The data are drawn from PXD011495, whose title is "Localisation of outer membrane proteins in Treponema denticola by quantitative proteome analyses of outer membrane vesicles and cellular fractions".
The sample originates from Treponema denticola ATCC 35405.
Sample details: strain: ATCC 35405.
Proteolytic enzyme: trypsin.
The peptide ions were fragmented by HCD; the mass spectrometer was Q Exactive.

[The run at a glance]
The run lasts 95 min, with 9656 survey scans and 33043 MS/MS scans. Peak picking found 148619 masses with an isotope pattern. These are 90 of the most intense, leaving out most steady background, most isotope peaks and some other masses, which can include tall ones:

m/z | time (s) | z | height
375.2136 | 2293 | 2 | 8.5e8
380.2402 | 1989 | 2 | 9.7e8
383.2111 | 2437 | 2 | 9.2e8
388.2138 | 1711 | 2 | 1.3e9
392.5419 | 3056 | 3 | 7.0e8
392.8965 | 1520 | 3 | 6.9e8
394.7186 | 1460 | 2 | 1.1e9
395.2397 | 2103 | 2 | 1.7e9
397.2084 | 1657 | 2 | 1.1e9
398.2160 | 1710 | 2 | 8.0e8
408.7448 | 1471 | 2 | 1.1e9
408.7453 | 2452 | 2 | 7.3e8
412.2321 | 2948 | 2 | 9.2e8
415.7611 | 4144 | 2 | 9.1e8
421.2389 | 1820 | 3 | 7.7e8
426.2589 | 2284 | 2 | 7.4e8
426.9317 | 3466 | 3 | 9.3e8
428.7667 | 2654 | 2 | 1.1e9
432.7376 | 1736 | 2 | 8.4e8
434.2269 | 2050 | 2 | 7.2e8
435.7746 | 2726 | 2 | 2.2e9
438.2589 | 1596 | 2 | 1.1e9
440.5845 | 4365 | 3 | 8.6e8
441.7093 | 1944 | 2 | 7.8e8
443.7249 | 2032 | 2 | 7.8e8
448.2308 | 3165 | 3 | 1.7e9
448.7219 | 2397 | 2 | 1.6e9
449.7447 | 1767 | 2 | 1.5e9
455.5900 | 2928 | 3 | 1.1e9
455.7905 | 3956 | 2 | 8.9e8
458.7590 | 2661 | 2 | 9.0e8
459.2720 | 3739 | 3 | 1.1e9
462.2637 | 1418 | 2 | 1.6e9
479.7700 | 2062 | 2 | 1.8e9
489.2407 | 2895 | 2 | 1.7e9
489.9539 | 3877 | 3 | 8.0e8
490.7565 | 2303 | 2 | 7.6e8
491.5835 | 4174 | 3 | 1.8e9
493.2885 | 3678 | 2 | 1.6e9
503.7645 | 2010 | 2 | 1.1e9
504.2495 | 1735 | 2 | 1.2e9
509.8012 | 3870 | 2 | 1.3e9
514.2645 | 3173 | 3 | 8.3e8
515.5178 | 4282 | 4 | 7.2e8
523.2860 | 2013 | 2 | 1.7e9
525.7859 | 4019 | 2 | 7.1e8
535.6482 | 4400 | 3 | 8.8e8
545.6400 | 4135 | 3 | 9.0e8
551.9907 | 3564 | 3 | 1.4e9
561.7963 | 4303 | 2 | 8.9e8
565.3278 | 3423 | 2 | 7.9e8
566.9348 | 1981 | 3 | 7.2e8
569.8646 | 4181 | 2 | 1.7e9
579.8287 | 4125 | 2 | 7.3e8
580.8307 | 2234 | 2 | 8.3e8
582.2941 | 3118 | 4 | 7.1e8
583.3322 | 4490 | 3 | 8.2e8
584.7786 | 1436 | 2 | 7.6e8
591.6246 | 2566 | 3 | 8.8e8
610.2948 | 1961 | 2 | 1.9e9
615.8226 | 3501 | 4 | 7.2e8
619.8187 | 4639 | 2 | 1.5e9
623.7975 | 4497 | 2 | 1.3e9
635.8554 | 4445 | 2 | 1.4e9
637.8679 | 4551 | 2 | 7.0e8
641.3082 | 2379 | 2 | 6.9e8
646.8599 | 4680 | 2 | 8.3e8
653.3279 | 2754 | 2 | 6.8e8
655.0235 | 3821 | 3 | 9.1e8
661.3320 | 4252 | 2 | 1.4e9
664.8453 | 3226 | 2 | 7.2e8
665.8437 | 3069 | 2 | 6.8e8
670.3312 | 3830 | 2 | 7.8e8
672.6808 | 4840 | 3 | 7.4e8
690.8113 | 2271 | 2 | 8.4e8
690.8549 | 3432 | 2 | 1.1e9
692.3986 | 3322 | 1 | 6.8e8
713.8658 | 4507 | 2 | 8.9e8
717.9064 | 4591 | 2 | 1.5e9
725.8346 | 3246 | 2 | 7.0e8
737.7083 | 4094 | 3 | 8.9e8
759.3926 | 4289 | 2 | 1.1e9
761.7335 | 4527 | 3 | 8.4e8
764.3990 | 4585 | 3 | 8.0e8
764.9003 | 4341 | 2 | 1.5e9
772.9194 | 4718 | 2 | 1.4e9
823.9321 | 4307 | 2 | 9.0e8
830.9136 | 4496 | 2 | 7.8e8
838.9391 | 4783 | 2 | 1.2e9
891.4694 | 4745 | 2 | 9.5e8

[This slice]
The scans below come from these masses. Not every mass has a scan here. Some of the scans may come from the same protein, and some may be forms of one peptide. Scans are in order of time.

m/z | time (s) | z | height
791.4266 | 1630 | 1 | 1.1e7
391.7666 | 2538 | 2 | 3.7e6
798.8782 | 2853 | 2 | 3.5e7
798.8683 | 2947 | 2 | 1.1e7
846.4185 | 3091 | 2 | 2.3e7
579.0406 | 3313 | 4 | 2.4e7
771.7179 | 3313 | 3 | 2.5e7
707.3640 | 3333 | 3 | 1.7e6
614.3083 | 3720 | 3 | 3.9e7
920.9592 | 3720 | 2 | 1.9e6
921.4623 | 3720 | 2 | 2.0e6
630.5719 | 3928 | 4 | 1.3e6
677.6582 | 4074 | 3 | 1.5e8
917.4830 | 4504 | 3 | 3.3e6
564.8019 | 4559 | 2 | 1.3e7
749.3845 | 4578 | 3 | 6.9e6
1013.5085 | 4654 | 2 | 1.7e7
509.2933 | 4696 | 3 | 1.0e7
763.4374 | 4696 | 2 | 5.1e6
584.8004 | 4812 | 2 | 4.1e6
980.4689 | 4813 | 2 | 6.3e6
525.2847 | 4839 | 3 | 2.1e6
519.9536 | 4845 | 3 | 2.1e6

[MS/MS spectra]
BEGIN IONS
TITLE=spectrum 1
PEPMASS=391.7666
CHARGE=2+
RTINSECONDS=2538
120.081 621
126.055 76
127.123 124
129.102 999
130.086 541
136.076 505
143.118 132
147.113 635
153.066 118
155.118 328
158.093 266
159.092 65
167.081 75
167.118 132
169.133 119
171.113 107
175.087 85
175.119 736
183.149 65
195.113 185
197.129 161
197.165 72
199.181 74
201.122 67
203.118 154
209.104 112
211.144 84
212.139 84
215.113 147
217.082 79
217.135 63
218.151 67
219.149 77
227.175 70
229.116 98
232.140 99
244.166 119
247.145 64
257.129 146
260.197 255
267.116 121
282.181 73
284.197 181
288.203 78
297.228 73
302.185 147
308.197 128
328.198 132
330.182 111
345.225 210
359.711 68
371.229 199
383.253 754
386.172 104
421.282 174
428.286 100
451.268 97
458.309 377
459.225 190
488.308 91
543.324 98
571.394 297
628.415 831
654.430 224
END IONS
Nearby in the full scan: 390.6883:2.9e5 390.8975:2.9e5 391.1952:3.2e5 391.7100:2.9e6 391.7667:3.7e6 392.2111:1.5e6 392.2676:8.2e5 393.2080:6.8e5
Explained peaks: y1 +R = 175.119 | y2 +G = 232.140 | y3 +L = 345.225 | y4 +L = 458.309 | y5 +I = 571.394 | y6 +G = 628.415 | b1 +[Delta:H(2)C(2)]-K = 155.118 | b2 +G = 212.139 | y1-NH3 = 158.093 | y2-NH3 = 215.113 | y3-NH3 = 328.198 | b2-NH3 = 195.113 | b3-NH3 = 308.197 | b4-NH3 = 421.282 | b4-NH3 2+ = 211.144 | a1 = 127.123 | a3 = 297.228 | prec-NH3 2+ = 383.253 | GIL internal = 284.197
ID: [Delta:H(2)C(2)]-KGILLGR
Confidence: 0.90
Protein: TldD/PmbA family protein (TDE_1292, Q73N63)

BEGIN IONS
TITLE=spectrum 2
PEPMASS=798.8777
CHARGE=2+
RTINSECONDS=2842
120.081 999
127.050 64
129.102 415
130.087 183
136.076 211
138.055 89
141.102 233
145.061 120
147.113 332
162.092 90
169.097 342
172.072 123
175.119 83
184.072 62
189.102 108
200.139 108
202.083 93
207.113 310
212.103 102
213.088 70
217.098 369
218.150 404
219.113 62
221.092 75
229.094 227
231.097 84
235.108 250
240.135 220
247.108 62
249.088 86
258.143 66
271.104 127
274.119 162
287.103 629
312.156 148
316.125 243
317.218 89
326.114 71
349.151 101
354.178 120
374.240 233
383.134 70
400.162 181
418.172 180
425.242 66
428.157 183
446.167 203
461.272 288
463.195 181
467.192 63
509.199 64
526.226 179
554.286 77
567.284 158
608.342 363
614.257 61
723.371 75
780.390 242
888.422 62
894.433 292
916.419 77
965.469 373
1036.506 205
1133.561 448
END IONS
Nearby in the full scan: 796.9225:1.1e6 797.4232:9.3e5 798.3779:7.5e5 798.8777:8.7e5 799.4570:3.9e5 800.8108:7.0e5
Explained peaks: y1 +K = 147.113 | y2 +A = 218.150 | y3 +V = 317.218 | y4 +G = 374.240 | y5 +S = 461.272 | y6 +F = 608.342 | y7 +D = 723.371 | y8 +G = 780.390 | y9 +N = 894.433 | y10 +A = 965.469 | y11 +A = 1036.506 | y12 +P = 1133.561 | y12 2+ = 567.284 | b2 +FS = 235.108 | b4 +GG = 349.151 | b5 +N = 463.195 | y1-H2O = 129.102 | y1-NH3 = 130.087 | y2-H2O = 200.139 | b2-H2O = 217.098 | b3-H2O = 274.119 | b5-NH3 = 446.167 | b7-NH3 = 614.257 | a2 = 207.113 | SG-H2O internal = 127.050 | PA-CO internal = 141.102 | SG internal = 145.061 | PA internal = 169.097 | GN internal = 172.072 | SGG-H2O internal = 184.072 | SGG internal = 202.083 | NP internal = 212.103 | GGN internal = 229.094 | PAA internal = 240.135 | SGGN internal = 316.125 | NPAA internal = 354.178 | PAANGD internal = 526.226 | Imm-F = 120.081
ID: FSGGNPAANGDFSGVAK at M+1
Confidence: 0.99
Protein: TldD/PmbA family protein (TDE_1292, Q73N63)

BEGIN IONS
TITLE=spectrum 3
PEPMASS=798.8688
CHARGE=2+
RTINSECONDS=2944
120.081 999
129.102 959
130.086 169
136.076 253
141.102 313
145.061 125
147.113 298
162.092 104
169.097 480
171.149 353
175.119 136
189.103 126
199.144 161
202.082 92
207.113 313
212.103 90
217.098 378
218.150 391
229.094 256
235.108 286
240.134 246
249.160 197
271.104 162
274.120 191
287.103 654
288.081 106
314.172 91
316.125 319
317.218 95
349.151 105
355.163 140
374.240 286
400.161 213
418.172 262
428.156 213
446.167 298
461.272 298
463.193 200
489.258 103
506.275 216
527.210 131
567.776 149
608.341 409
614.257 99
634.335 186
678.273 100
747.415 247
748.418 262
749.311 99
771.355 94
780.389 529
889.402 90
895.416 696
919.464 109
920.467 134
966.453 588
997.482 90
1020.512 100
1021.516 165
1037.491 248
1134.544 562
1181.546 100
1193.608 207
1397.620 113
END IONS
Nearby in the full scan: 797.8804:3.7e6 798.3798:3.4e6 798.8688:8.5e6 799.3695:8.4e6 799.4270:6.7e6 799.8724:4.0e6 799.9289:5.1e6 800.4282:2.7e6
Explained peaks: y1 +K = 147.113 | y2 +A = 218.150 | y3 +V = 317.218 | y4 +G = 374.240 | y5 +S = 461.272 | y6 +F = 608.341 | y8 +GD = 780.389 | y9 +N[Deamidated] = 895.416 | y10 +A = 966.453 | y11 +A = 1037.491 | y12 +P = 1134.544 | y12 2+ = 567.776 | b2 +FS = 235.108 | b4 +GG = 349.151 | b5 +N = 463.193 | y1-H2O = 129.102 | y1-NH3 = 130.086 | b2-H2O = 217.098 | b3-H2O = 274.120 | b5-NH3 = 446.167 | b7-NH3 = 614.257 | a2 = 207.113 | PA-CO internal = 141.102 | SG internal = 145.061 | PA internal = 169.097 | SGG internal = 202.082 | NP internal = 212.103 | GGN internal = 229.094 | PAA internal = 240.134 | N[Deamidated]GD internal = 288.081 | SGGN internal = 316.125 | PAAN[Deamidated] internal = 355.163 | PAAN[Deamidated]GD internal = 527.210 | Imm-F = 120.081
ID: FSGGNPAAN[Deamidated]GDFSGVAK
Confidence: 0.99
Protein: TldD/PmbA family protein (TDE_1292, Q73N63)

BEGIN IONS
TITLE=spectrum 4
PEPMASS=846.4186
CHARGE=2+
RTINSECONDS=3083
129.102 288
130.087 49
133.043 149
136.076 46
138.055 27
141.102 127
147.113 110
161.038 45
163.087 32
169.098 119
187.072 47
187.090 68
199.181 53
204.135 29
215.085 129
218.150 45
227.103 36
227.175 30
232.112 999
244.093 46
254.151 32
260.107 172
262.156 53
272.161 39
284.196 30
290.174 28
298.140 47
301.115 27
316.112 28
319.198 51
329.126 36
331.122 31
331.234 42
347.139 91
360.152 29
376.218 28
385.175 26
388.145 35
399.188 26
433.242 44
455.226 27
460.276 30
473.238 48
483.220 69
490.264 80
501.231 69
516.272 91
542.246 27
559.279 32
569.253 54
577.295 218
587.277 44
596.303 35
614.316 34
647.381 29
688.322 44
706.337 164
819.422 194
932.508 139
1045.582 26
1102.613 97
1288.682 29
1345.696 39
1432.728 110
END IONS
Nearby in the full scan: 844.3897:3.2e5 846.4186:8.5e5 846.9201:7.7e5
Explained peaks: y1 +K = 147.113 | y2 +A = 218.150 | y3 +T = 319.198 | y4 +N = 433.242 | y5 +G = 490.264 | y6 +S = 577.295 | y7 +E = 706.337 | y8 +I = 819.422 | y9 +I = 932.508 | y10 +L = 1045.582 | y11 +G = 1102.613 | y13 +GE = 1288.682 | y14 +G = 1345.696 | y15 +S = 1432.728 | b2 +C[Carbamidomethyl]V = 260.107 | b3 +S = 347.139 | y1-H2O = 129.102 | y1-NH3 = 130.087 | y5-NH3 = 473.238 | y6-H2O = 559.279 | y7-H2O = 688.322 | b3-H2O = 329.126 | a1 = 133.043 | a2 = 232.112 | GE internal = 187.072 | LI-CO internal = 199.181 | LI internal = 227.175 | GGE internal = 244.093 | GLI internal = 284.196 | GGEG internal = 301.115 | SGNT internal = 360.152 | ESGN internal = 388.145
ID: C[Carbamidomethyl]VSGGEGLIIESGNTAK
Confidence: 0.99
Protein: TldD/PmbA family protein (TDE_1292, Q73N63)

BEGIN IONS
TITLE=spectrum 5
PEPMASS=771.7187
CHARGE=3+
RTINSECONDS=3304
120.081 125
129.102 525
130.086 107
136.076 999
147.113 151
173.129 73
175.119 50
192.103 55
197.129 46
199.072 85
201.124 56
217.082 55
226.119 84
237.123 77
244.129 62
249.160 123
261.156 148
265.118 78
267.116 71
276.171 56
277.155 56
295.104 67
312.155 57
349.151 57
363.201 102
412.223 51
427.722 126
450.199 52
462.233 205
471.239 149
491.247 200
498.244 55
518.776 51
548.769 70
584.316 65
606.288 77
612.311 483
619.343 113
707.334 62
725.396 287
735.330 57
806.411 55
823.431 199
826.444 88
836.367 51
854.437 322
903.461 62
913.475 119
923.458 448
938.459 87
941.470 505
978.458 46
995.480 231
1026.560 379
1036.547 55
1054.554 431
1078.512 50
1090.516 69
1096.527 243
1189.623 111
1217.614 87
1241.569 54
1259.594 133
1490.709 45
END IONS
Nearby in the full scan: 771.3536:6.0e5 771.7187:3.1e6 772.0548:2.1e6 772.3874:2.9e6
Explained peaks: y1 +K = 147.113 | y2 +N = 261.156 | y4 +TE = 491.247 | y5 +K = 619.343 | y7 +GF = 823.431 | y7 2+ = 412.223 | y8 +D = 938.459 | y9 +G = 995.480 | y9 2+ = 498.244 | y10 +T = 1096.527 | y10 2+ = 548.769 | y11 +Y = 1259.594 | b6 = 612.311 | b7 +L = 725.396 | b7 2+ = 363.201 | b8 +E = 854.437 | b8 2+ = 427.722 | b9 +S = 941.470 | b9 2+ = 471.239 | b10 +L = 1054.554 | b11 +Y = 1217.614 | b14 +TGD = 1490.709 | y1-H2O = 129.102 | y1-NH3 = 130.086 | y2-NH3 = 244.129 | y4-H2O 2+ = 237.123 | y7-NH3 = 806.411 | y9-NH3 = 978.458 | y10-H2O = 1078.512 | b9-H2O = 923.458 | b9-H2O 2+ = 462.233 | b10-H2O = 1036.547 | b10-H2O 2+ = 518.776 | a6 = 584.316 | a8 = 826.444 | a9 = 913.475 | a10 = 1026.560 | a11 = 1189.623 | SL-CO internal = 173.129 | ES-H2O internal = 199.072 | SL internal = 201.124 | ES internal = 217.082 | PAG internal = 226.119 | LY-CO internal = 249.160 | YT internal = 265.118 | FK internal = 276.171 | LY internal = 277.155 | Imm-F = 120.081 | Imm-Y = 136.076
ID: RPAGTELESLYTGDGFKTENK
Confidence: 0.99
Protein: TldD/PmbA family protein (TDE_1292, Q73N63)

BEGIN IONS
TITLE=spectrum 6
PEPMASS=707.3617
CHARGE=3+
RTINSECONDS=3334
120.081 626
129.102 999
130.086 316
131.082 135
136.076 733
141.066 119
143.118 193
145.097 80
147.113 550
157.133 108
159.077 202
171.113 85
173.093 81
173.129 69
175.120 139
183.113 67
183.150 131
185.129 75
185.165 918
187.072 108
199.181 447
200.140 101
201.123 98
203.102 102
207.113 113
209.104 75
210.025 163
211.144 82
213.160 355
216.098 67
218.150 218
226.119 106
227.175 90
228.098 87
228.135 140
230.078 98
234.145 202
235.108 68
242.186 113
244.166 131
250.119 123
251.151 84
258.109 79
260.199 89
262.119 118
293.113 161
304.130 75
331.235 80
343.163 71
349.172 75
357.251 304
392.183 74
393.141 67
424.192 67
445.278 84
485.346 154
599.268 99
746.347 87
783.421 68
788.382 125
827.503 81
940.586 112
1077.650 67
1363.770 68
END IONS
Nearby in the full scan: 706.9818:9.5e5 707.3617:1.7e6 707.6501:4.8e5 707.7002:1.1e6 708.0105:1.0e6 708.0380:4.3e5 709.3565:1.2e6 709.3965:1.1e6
Explained peaks: y1 +K = 147.113 | y2 +L = 260.199 | y3 +P = 357.251 | y4 +K = 485.346 | y7 +NLD = 827.503 | y8 +L = 940.586 | y9 +H = 1077.650 | y13 = 1363.770 | b2 +GT = 159.077 | y1-H2O = 129.102 | y1-NH3 = 130.086 | y2-H2O = 242.186 | b2-H2O = 141.066 | b3-H2O = 228.098 | a2 = 131.082 | SGA internal = 216.098 | NLD internal = 343.163 | Imm-F = 120.081 | Imm-Y = 136.076
ID: GTSSFNYSGAAHLNLDKPLK
Confidence: 0.90
Protein: TldD/PmbA family protein (TDE_1292, Q73N63)

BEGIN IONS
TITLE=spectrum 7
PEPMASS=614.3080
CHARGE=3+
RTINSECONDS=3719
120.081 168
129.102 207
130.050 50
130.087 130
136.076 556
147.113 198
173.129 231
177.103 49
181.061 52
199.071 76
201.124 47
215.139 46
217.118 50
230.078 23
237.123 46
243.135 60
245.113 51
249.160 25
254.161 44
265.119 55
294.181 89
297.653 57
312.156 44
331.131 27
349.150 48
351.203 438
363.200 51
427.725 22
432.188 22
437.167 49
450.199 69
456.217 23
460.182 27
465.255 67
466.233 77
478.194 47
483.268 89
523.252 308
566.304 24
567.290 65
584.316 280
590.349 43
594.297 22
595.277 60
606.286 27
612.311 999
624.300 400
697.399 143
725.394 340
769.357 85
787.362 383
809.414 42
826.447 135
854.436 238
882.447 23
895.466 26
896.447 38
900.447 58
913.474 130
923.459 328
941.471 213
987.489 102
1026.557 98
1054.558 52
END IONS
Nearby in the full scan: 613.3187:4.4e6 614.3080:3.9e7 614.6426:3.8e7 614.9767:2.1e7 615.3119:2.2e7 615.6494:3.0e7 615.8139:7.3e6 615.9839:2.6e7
Against scan 5, this peptide measures about 472.23 Da lighter. The peaks in common include scan 5's b6, b7, b7 2+, b8, b8 2+, b9, b10 and y1. Moved by the same mass: scan 5's y7 to 351.203 (y3 here), y8 to 466.233 (y4 here), y9 to 523.252 (y5 here), y10 to 624.300 (y6 here), y11 to 787.362 (y7 here).
Explained peaks: y1 +K = 147.113 | y2 +F = 294.181 | y3 +G = 351.203 | y4 +D = 466.233 | y5 +G = 523.252 | y6 +T = 624.300 | y7 +Y = 787.362 | y8 +L = 900.447 | y9 +S = 987.489 | b2 +RP = 254.161 | b5 +AGT = 483.268 | b6 +E = 612.311 | b7 +L = 725.394 | b7 2+ = 363.200 | b8 +E = 854.436 | b8 2+ = 427.725 | b9 +S = 941.471 | b10 +L = 1054.558 | y1-H2O = 129.102 | y1-NH3 = 130.087 | y6-H2O = 606.286 | y7-H2O = 769.357 | b5-H2O = 465.255 | b6-H2O = 594.297 | b6-H2O 2+ = 297.653 | b9-H2O = 923.459 | a6 = 584.316 | a7 = 697.399 | a8 = 826.447 | a9 = 913.474 | a10 = 1026.557 | SL-CO internal = 173.129 | SL internal = 201.124 | EL-CO internal = 215.139 | GDG internal = 230.078 | YT-CO internal = 237.123 | EL internal = 243.135 | YT internal = 265.119 | YTGD internal = 437.167 | Imm-F = 120.081 | Imm-Y = 136.076
ID: RPAGTELESLYTGDGFK
Confidence: 0.99
Protein: TldD/PmbA family protein (TDE_1292, Q73N63)

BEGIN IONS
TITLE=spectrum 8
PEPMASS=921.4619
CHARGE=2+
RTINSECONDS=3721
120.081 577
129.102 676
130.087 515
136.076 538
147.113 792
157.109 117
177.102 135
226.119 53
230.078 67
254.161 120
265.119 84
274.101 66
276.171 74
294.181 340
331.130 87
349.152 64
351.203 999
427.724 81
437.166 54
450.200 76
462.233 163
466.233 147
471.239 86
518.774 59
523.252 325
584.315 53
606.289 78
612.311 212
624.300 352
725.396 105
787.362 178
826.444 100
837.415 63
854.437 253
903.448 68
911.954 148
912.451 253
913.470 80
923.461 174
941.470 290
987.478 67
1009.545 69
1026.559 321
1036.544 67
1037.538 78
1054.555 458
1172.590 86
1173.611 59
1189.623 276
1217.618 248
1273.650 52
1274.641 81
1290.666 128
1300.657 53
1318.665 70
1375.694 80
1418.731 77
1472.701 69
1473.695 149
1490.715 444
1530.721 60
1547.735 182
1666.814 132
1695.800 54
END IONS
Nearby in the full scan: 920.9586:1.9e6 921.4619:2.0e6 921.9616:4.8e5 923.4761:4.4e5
Explained peaks: y1 +K = 147.113 | y2 +F = 294.181 | y3 +G = 351.203 | y4 +D = 466.233 | y5 +G = 523.252 | y6 +T = 624.300 | y7 +Y = 787.362 | y9 +SL = 987.478 | b2 +RP = 254.161 | b6 = 612.311 | b7 +L = 725.396 | b8 +E = 854.437 | b8 2+ = 427.724 | b9 +S = 941.470 | b9 2+ = 471.239 | b10 +L = 1054.555 | b11 +Y = 1217.618 | b12 +T = 1318.665 | b13 +G = 1375.694 | b14 +D = 1490.715 | b15 +G = 1547.735 | y1-H2O = 129.102 | y1-NH3 = 130.087 | y2-H2O = 276.171 | y6-H2O = 606.289 | b8-NH3 = 837.415 | b9-H2O = 923.461 | b9-H2O 2+ = 462.233 | b10-H2O = 1036.544 | b10-H2O 2+ = 518.774 | b12-H2O = 1300.657 | b14-H2O = 1472.701 | b14-NH3 = 1473.695 | b15-NH3 = 1530.721 | a6 = 584.315 | a8 = 826.444 | a9 = 913.470 | a10 = 1026.559 | a11 = 1189.623 | a12 = 1290.666 | prec-H2O 2+ = 911.954 | prec-NH3 2+ = 912.451 | PAG internal = 226.119 | GDG internal = 230.078 | YT internal = 265.119 | TGD internal = 274.101 | YTGD internal = 437.166 | Imm-F = 120.081 | Imm-Y = 136.076
ID: RPAGTELESLYTGDGFK at M+1
Confidence: 0.99
Protein: TldD/PmbA family protein (TDE_1292, Q73N63)

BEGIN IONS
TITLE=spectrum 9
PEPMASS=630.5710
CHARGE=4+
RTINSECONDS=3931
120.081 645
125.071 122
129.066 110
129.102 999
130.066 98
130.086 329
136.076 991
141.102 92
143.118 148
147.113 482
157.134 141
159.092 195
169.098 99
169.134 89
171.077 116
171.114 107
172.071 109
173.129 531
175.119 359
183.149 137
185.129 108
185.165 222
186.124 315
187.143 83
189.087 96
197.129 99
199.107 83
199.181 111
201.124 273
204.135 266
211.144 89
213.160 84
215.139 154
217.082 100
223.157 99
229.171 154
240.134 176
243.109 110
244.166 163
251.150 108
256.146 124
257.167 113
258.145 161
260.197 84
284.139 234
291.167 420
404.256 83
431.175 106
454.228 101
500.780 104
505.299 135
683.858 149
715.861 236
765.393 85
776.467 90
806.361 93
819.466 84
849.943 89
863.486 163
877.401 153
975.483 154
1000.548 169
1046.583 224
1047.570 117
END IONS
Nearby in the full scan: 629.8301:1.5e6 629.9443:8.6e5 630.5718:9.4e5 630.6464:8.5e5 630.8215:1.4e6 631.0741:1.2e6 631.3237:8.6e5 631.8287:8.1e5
Explained peaks: y1 +K = 147.113 | y2 +G = 204.135 | y3 +S = 291.167 | y4 +I = 404.256 | y5 +T = 505.299 | y9 = 863.486 | y10 +H = 1000.548 | y10 2+ = 500.780 | y13 2+ +PWM[Oxidation] = 715.861 | y14 2+ +V = 765.393 | b2 +EK = 258.145 | b7 = 806.361 | b8 +A = 877.401 | y1-H2O = 129.102 | y1-NH3 = 130.086 | y2-H2O = 186.124 | y13-CH4SO 2+ = 683.858 | b2-H2O = 240.134 | b4-H2O = 454.228 | GNA internal = 243.109 | PWM[Oxidation] internal = 431.175 | Imm-Y = 136.076 | Imm-W = 159.092
ID: EKVDYGNAIVPWM[Oxidation]HSTGITISGK
Confidence: 0.99
Protein: TldD/PmbA family protein (TDE_1292, Q73N63)

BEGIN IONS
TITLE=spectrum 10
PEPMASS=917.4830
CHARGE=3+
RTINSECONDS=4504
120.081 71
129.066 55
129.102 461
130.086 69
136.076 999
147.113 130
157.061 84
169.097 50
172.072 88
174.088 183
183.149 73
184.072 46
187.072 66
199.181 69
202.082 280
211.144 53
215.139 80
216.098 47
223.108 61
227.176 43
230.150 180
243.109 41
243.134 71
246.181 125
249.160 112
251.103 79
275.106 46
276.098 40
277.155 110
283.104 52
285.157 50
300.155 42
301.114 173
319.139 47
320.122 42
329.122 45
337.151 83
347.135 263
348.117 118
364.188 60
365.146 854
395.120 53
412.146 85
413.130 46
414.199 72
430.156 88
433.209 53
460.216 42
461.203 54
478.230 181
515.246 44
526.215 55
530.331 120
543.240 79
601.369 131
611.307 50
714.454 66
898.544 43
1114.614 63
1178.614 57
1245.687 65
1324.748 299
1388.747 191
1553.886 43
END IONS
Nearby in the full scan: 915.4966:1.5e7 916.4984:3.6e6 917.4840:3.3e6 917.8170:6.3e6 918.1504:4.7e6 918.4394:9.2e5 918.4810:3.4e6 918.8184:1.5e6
Explained peaks: y1 +K = 147.113 | y2 +V = 246.181 | y5 +GNI = 530.331 | y6 +A = 601.369 | y7 +I = 714.454 | y11 = 1178.614 | y13 +PL = 1388.747 | b2 +NS = 202.082 | b3 +Y = 365.146 | b4 +L = 478.230 | y1-H2O = 129.102 | y1-NH3 = 130.086 | y11-CH4SO = 1114.614 | y13-CH4SO = 1324.748 | y15-CH4SO = 1553.886 | b2-H2O = 184.072 | b3-H2O = 347.135 | b3-NH3 = 348.117 | b4-H2O = 460.216 | b4-NH3 = 461.203 | a2 = 174.088 | a3 = 337.151 | AG internal = 129.066 | NG internal = 172.072 | PL-CO internal = 183.149 | GE internal = 187.072 | LI-CO internal = 199.181 | PL internal = 211.144 | IT internal = 215.139 | SY-CO internal = 223.108 | LI internal = 227.176 | TK internal = 230.150 | AGN internal = 243.109 | IE internal = 243.134 | YL-CO internal = 249.160 | SY internal = 251.103 | YL internal = 277.155 | ENG-H2O internal = 283.104 | GNI internal = 285.157 | GEI internal = 300.155 | ENG internal = 301.114 | SYL internal = 364.188 | IENG internal = 414.199 | ENGE internal = 430.156 | TM[Oxidation]IA internal = 433.209 | Imm-Y = 136.076
ID: NSYLIENGEITKPLSETM[Oxidation]IAGNIVK
Confidence: 0.90
Protein: TldD/PmbA family protein (TDE_1292, Q73N63)

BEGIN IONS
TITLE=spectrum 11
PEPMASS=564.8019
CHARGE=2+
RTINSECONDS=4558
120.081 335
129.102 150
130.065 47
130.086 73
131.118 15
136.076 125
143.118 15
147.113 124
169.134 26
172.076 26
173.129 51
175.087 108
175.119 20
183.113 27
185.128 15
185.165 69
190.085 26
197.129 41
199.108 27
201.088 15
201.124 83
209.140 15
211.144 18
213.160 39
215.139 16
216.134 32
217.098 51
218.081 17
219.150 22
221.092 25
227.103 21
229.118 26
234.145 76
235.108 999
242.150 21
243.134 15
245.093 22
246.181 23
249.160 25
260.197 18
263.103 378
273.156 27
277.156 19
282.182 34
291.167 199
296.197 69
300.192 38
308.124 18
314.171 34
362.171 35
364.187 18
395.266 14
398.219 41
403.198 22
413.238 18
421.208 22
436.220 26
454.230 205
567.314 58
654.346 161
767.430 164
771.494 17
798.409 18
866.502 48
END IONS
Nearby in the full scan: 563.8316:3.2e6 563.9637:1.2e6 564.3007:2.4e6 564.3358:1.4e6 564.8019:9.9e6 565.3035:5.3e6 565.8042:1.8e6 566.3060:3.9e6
Explained peaks: y1 +K = 147.113 | y2 +S = 234.145 | y3 +G = 291.167 | y4 +Y = 454.230 | y5 +L = 567.314 | y6 +S = 654.346 | y7 +L = 767.430 | y8 +V = 866.502 | b2 +DF = 263.103 | b3 +V = 362.171 | y1-H2O = 129.102 | y1-NH3 = 130.086 | y2-H2O = 216.134 | y3-H2O = 273.156 | y4-H2O = 436.220 | b2-H2O = 245.093 | a2 = 235.108 | LS-CO internal = 173.129 | LS-H2O internal = 183.113 | VL-CO internal = 185.165 | LS internal = 201.124 | VL internal = 213.160 | YG internal = 221.092 | LY-CO internal = 249.160 | LY internal = 277.156 | VLS-H2O internal = 282.182 | VLS internal = 300.192 | YGS internal = 308.124 | SLY internal = 364.187 | SLYG internal = 421.208 | Imm-F = 120.081 | Imm-Y = 136.076
ID: DFVLSLYGSK
Confidence: 0.99
Protein: TldD/PmbA family protein (TDE_1292, Q73N63)

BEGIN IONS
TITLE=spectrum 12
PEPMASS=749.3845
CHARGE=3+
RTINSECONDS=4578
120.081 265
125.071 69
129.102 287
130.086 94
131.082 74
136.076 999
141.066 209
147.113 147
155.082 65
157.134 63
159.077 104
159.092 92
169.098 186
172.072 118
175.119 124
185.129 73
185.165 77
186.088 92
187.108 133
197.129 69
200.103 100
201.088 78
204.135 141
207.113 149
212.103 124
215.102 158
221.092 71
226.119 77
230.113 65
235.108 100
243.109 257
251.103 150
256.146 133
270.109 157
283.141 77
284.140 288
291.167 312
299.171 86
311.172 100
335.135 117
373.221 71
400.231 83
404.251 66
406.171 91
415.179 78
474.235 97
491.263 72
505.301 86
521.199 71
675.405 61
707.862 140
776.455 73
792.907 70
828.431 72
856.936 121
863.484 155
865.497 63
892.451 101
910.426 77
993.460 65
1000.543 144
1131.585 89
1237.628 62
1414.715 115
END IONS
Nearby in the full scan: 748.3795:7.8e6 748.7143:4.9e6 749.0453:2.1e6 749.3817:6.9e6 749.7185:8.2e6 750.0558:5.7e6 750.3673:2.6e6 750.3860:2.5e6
Against scan 9, this peptide measures about 273.12 Da lighter. Recurring here: scan 9's y1, y2, y3, y4, y5, y9 and y10.
Explained peaks: y1 +K = 147.113 | y2 +G = 204.135 | y3 +S = 291.167 | y4 +I = 404.251 | y5 +T = 505.301 | y7 +GI = 675.405 | y8 +T = 776.455 | y9 +S = 863.484 | y10 +H = 1000.543 | y11 +M = 1131.585 | y13 +PW = 1414.715 | y13 2+ = 707.862 | b2 +VD = 215.102 | y1-H2O = 129.102 | y1-NH3 = 130.086 | a2 = 187.108 | GNA internal = 243.109 | NAI internal = 299.171 | YGN internal = 335.135 | YGNA internal = 406.171 | PWM internal = 415.179 | Imm-Y = 136.076 | Imm-W = 159.092
ID: VDYGNAIVPWMHSTGITISGK
Confidence: 0.99
Protein: TldD/PmbA family protein (TDE_1292, Q73N63)

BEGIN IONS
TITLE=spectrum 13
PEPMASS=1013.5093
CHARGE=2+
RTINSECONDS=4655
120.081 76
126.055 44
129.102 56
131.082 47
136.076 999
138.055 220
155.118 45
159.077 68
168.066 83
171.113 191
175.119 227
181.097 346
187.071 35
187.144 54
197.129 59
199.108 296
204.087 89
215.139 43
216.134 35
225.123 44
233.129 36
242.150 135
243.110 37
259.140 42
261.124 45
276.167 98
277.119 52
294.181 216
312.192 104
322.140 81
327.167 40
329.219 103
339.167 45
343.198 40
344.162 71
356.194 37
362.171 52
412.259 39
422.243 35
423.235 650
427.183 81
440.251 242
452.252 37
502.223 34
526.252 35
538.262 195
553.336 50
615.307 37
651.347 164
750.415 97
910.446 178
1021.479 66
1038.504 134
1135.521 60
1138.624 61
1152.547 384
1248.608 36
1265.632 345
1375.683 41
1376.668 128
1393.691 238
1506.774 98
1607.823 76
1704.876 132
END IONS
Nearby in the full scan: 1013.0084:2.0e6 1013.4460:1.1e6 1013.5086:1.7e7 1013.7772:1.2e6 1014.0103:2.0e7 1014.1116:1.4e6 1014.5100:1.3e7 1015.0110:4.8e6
Explained peaks: y1 +R = 175.119 | y2 +T = 276.167 | y3 +F = 423.235 | y4 +D = 538.262 | y5 +L = 651.347 | y6 +V = 750.415 | y7 +C[Carbamidomethyl] = 910.446 | y8 +Q = 1038.504 | y9 +N = 1152.547 | y10 +L = 1265.632 | y11 +Q = 1393.691 | y12 +L = 1506.774 | y13 +T = 1607.823 | y14 +P = 1704.876 | b2 +SA = 159.077 | b3 +Y = 322.140 | y2-NH3 = 259.140 | y8-NH3 = 1021.479 | y9-NH3 = 1135.521 | y10-NH3 = 1248.608 | y11-NH3 = 1376.668 | a2 = 131.082 | PT-CO internal = 171.113 | PT-H2O internal = 181.097 | TL-CO internal = 187.144 | TL-H2O internal = 197.129 | PT internal = 199.108 | TL internal = 215.139 | YP-CO internal = 233.129 | LQ internal = 242.150 | NQ internal = 243.110 | YP internal = 261.124 | PTL-H2O internal = 294.181 | PTL internal = 312.192 | TLQ internal = 343.198 | YPT-H2O internal = 344.162 | QLN internal = 356.194 | YPT internal = 362.171 | PTLQ internal = 440.251 | PTLQL internal = 553.336 | Imm-F = 120.081 | Imm-Y = 136.076
ID: SAYPTLQLNQC[Carbamidomethyl]VLDFTR
Confidence: 0.99
Protein: TldD/PmbA family protein (TDE_1292, Q73N63)

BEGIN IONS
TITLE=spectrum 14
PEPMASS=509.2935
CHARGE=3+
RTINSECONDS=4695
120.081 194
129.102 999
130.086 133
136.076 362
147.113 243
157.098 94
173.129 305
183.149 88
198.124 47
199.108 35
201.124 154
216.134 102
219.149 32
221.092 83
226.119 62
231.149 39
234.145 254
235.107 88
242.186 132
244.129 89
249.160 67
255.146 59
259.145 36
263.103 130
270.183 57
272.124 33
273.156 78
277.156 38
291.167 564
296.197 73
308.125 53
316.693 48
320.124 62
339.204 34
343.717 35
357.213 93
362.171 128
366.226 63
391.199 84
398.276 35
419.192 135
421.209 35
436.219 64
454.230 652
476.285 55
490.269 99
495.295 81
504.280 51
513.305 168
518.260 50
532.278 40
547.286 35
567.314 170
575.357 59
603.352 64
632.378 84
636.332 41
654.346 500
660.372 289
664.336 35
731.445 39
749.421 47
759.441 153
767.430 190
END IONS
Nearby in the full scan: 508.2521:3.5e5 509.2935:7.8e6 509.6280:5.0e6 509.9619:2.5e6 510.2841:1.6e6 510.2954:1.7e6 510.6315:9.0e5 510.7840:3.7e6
Compared with scan 11, this peptide measures about 397.27 Da heavier. Recurring here: that scan's y1, y2, y3, y4, y5, y6 and y7. Shifted by that mass: scan 11's b2 to 660.372 (b6 here), b3 to 759.441 (b7 here).
Explained peaks: y1 +K = 147.113 | y2 +S = 234.145 | y3 +G = 291.167 | y4 +Y = 454.230 | y5 +L = 567.314 | y6 +S = 654.346 | y7 +L = 767.430 | b2 +GV = 157.098 | b3 +L = 270.183 | b4 +K = 398.276 | b5 +D = 513.305 | b6 +F = 660.372 | b7 +V = 759.441 | y1-NH3 = 130.086 | y2-H2O = 216.134 | y3-H2O = 273.156 | y4-H2O = 436.219 | y6-H2O = 636.332 | y7-H2O = 749.421 | b5-H2O = 495.295 | a2 = 129.102 | a3 = 242.186 | a6 = 632.378 | a7 = 731.445 | LS-CO internal = 173.129 | LS internal = 201.124 | YG internal = 221.092 | DF-CO internal = 235.107 | KD internal = 244.129 | LY-CO internal = 249.160 | DF internal = 263.103 | LY internal = 277.156 | YGS internal = 308.125 | LKD internal = 357.213 | DFV internal = 362.171 | KDF internal = 391.199 | SLYG internal = 421.209 | KDFV internal = 490.269 | LKDF internal = 504.280 | Imm-F = 120.081 | Imm-Y = 136.076
ID: GVLKDFVLSLYGSK
Confidence: 0.99
Protein: TldD/PmbA family protein (TDE_1292, Q73N63)

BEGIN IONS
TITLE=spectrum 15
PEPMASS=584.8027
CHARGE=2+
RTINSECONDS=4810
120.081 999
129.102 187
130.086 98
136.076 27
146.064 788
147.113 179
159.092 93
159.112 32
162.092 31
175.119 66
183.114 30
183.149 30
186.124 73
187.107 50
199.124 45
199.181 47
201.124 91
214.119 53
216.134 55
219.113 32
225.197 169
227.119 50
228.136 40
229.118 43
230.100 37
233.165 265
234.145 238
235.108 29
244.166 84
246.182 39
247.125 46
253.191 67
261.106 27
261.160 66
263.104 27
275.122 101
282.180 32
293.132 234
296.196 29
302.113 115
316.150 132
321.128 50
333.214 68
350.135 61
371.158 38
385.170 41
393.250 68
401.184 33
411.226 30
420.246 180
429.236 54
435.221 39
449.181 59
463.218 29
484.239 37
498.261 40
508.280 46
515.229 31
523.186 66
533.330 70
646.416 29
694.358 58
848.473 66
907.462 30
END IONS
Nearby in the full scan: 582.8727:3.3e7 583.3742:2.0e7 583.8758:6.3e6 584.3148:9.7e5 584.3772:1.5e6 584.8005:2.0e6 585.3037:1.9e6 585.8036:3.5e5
Explained peaks: y1 +K = 147.113 | y2 +S = 234.145 | y3 +V = 333.214 | y4 +S = 420.246 | y5 +I = 533.330 | y6 +I = 646.416 | y8 +SD = 848.473 | b2 +[Acetyl]-MF = 321.128 | b4 +SD = 523.186 | y1-H2O = 129.102 | y1-NH3 = 130.086 | y2-H2O = 216.134 | a1 = 146.064 | a2 = 293.132 | SV-CO internal = 159.112 | IS-H2O internal = 183.114 | SV internal = 187.107 | IS internal = 201.124 | DI internal = 229.118 | FS internal = 235.108 | SDI internal = 316.150 | FSD internal = 350.135 | SDII internal = 429.236 | FSDI internal = 463.218 | Imm-F = 120.081
ID: [Acetyl]-MFSDIISVSK
Confidence: 0.90
Protein: TldD/PmbA family protein (TDE_1292, Q73N63)

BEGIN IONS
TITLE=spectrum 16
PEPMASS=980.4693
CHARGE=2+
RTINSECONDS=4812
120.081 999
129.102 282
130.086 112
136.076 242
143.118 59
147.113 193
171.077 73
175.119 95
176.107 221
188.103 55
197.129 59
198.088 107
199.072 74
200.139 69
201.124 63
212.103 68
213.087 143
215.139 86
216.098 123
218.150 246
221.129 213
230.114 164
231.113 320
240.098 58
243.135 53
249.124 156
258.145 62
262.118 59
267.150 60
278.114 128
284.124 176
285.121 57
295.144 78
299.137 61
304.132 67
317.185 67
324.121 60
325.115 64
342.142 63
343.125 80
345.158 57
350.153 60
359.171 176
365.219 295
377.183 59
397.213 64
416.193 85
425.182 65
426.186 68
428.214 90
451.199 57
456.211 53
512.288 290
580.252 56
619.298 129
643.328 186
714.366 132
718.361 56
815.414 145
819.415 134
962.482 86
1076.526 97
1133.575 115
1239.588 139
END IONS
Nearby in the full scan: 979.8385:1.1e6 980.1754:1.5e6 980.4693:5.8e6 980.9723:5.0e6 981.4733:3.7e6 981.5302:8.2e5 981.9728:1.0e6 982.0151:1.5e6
Explained peaks: y1 +K = 147.113 | y2 +A = 218.150 | y3 +F = 365.219 | y4 +F = 512.288 | y5 +M = 643.328 | y6 +A = 714.366 | y7 +T = 815.414 | y8 +F = 962.482 | y9 +N = 1076.526 | y10 +Y = 1239.588 | b2 +FT = 249.124 | b3 +Q = 377.183 | y1-H2O = 129.102 | y1-NH3 = 130.086 | y2-H2O = 200.139 | y2-NH3 = 201.124 | b2-H2O = 231.113 | b3-H2O = 359.171 | a2 = 221.129 | QS-CO internal = 188.103 | QS-H2O internal = 198.088 | TQ-H2O internal = 212.103 | QS internal = 216.098 | TQ internal = 230.114 | SGI internal = 258.145 | NF internal = 262.118 | FF-CO internal = 267.150 | YN internal = 278.114 | FF internal = 295.144 | TAM internal = 304.132 | AMF internal = 350.153 | YNF internal = 425.182 | MFF internal = 426.186 | FTAM internal = 451.199 | Imm-F = 120.081 | Imm-Y = 136.076
ID: FTQSSGIYNFTAMFFAK
Confidence: 0.99
Protein: TldD/PmbA family protein (TDE_1292, Q73N63)

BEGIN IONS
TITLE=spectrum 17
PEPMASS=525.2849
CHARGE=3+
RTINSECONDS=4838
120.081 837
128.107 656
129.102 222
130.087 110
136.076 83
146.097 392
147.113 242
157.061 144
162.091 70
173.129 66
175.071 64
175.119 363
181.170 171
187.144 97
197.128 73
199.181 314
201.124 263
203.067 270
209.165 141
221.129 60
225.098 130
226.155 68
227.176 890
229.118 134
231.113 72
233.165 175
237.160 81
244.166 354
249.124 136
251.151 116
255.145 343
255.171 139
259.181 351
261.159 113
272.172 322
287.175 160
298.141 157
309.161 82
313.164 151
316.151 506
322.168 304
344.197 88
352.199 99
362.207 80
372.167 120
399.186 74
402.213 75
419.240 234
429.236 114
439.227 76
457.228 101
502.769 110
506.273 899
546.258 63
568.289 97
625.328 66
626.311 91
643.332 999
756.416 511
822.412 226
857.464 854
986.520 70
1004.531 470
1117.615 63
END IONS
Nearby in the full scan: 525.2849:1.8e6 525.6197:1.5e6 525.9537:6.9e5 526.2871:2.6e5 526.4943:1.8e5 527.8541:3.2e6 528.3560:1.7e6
Explained peaks: y1 +R = 175.119 | y2 +P = 272.172 | y3 +F = 419.240 | y4 +S = 506.273 | y5 +H = 643.332 | y5 2+ = 322.168 | y6 +L = 756.416 | y7 +T = 857.464 | y7 2+ = 429.236 | y8 +F = 1004.531 | y8 2+ = 502.769 | y9 +L = 1117.615 | b2 +[Acetyl]-VL = 255.171 | b4 +SD = 457.228 | y2-NH3 = 255.145 | y3-NH3 = 402.213 | y5-NH3 = 626.311 | y5-H2O 2+ = 313.164 | y8-H2O = 986.520 | b2-H2O = 237.160 | a2 = 227.176 | LS-CO internal = 173.129 | SD-CO internal = 175.071 | LS internal = 201.124 | SD internal = 203.067 | FT-CO internal = 221.129 | HS internal = 225.098 | DL internal = 229.118 | FT-H2O internal = 231.113 | LF-CO internal = 233.165 | FT internal = 249.124 | LH internal = 251.151 | LF internal = 261.159 | LSD-H2O internal = 298.141 | LSD internal = 316.151 | LFT-H2O internal = 344.197 | TLH internal = 352.199 | LFT internal = 362.207 | HSF internal = 372.167 | TLHS internal = 439.227 | Imm-F = 120.081
ID: [Acetyl]-VLSDLFTLHSFPR
Confidence: 0.85
Protein: TldD/PmbA family protein (TDE_1292, Q73N63)

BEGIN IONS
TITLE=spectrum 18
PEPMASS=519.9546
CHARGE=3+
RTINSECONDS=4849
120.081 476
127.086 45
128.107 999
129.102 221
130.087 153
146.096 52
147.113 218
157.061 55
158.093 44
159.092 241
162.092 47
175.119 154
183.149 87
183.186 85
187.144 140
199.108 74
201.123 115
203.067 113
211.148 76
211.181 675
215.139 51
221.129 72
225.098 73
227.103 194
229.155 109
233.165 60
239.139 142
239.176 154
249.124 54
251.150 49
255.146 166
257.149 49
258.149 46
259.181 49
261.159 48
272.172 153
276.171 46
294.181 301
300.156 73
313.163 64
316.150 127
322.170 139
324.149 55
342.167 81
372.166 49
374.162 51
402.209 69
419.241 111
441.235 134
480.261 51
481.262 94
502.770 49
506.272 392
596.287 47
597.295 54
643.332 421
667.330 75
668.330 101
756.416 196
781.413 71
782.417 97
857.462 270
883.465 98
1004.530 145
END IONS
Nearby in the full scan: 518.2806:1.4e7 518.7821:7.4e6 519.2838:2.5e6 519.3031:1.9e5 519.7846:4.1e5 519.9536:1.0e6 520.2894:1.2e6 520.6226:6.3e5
Compared with scan 17, the neutral mass is about 15.99 Da lighter. The peaks in common include that scan's y3, y4, y5, y5 2+, y6, y7, y8 and y8 2+. Shifted by that mass: scan 17's b2 to 239.176, b4 to 441.235.
Explained peaks: y1 +R = 175.119 | y2 +P = 272.172 | y3 +F = 419.241 | y4 +S = 506.272 | y5 +H = 643.332 | y5 2+ = 322.170 | y6 +L = 756.416 | y7 +T = 857.462 | y8 +F = 1004.530 | y8 2+ = 502.770 | b2 +[Delta:H(2)C(2)]-VL = 239.176 | b4 +SD = 441.235 | y1-NH3 = 158.093 | y2-NH3 = 255.146 | y3-NH3 = 402.209 | y5-H2O 2+ = 313.163 | a2 = 211.181 | TL-CO internal = 187.144 | LS internal = 201.123 | SD internal = 203.067 | TL internal = 215.139 | FT-CO internal = 221.129 | HS internal = 225.098 | LF-CO internal = 233.165 | FT internal = 249.124 | LH internal = 251.150 | LF internal = 261.159 | LSD internal = 316.150 | HSF internal = 372.166 | Imm-F = 120.081
ID: [Delta:H(2)C(2)]-VLSDLFTLHSFPR
Confidence: 0.85
Protein: TldD/PmbA family protein (TDE_1292, Q73N63)

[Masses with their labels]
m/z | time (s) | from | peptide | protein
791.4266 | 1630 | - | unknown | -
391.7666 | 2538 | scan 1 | [Delta:H(2)C(2)]-KGILLGR | TldD/PmbA family protein (Q73N63)
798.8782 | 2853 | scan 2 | FSGGNPAANGDFSGVAK at M+1 | TldD/PmbA family protein (Q73N63)
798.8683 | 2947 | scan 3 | FSGGNPAAN[Deamidated]GDFSGVAK | TldD/PmbA family protein (Q73N63)
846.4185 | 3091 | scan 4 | C[Carbamidomethyl]VSGGEGLIIESGNTAK | TldD/PmbA family protein (Q73N63)
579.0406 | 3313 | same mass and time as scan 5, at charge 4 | RPAGTELESLYTGDGFKTENK | TldD/PmbA family protein (Q73N63)
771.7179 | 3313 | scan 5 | RPAGTELESLYTGDGFKTENK | TldD/PmbA family protein (Q73N63)
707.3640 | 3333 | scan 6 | GTSSFNYSGAAHLNLDKPLK | TldD/PmbA family protein (Q73N63)
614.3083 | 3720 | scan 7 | RPAGTELESLYTGDGFK | TldD/PmbA family protein (Q73N63)
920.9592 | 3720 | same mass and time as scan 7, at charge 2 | RPAGTELESLYTGDGFK | TldD/PmbA family protein (Q73N63)
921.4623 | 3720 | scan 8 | RPAGTELESLYTGDGFK at M+1 | TldD/PmbA family protein (Q73N63)
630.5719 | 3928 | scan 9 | EKVDYGNAIVPWM[Oxidation]HSTGITISGK | TldD/PmbA family protein (Q73N63)
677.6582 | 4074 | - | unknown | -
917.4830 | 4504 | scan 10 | NSYLIENGEITKPLSETM[Oxidation]IAGNIVK | TldD/PmbA family protein (Q73N63)
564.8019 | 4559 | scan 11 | DFVLSLYGSK | TldD/PmbA family protein (Q73N63)
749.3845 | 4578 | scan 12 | VDYGNAIVPWMHSTGITISGK | TldD/PmbA family protein (Q73N63)
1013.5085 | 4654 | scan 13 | SAYPTLQLNQC[Carbamidomethyl]VLDFTR | TldD/PmbA family protein (Q73N63)
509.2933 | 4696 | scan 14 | GVLKDFVLSLYGSK | TldD/PmbA family protein (Q73N63)
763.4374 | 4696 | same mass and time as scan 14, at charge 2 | GVLKDFVLSLYGSK | TldD/PmbA family protein (Q73N63)
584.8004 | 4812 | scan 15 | [Acetyl]-MFSDIISVSK | TldD/PmbA family protein (Q73N63)
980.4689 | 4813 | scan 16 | FTQSSGIYNFTAMFFAK | TldD/PmbA family protein (Q73N63)
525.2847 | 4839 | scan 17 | [Acetyl]-VLSDLFTLHSFPR | TldD/PmbA family protein (Q73N63)
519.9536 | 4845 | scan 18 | [Delta:H(2)C(2)]-VLSDLFTLHSFPR | TldD/PmbA family protein (Q73N63)

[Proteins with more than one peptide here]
- Scans 1, 2, 3, 4, 5, 6, 7, 8, 9, 10, 11, 12, 13, 14, 15, 16, 17 and 18: 15 peptides of TldD/PmbA family protein (TDE_1292, Q73N63). These scans cover residues 134-150, 163-179, 183-202, 270-303, 309-322, 329-345 and 354-435 of its 435 residues.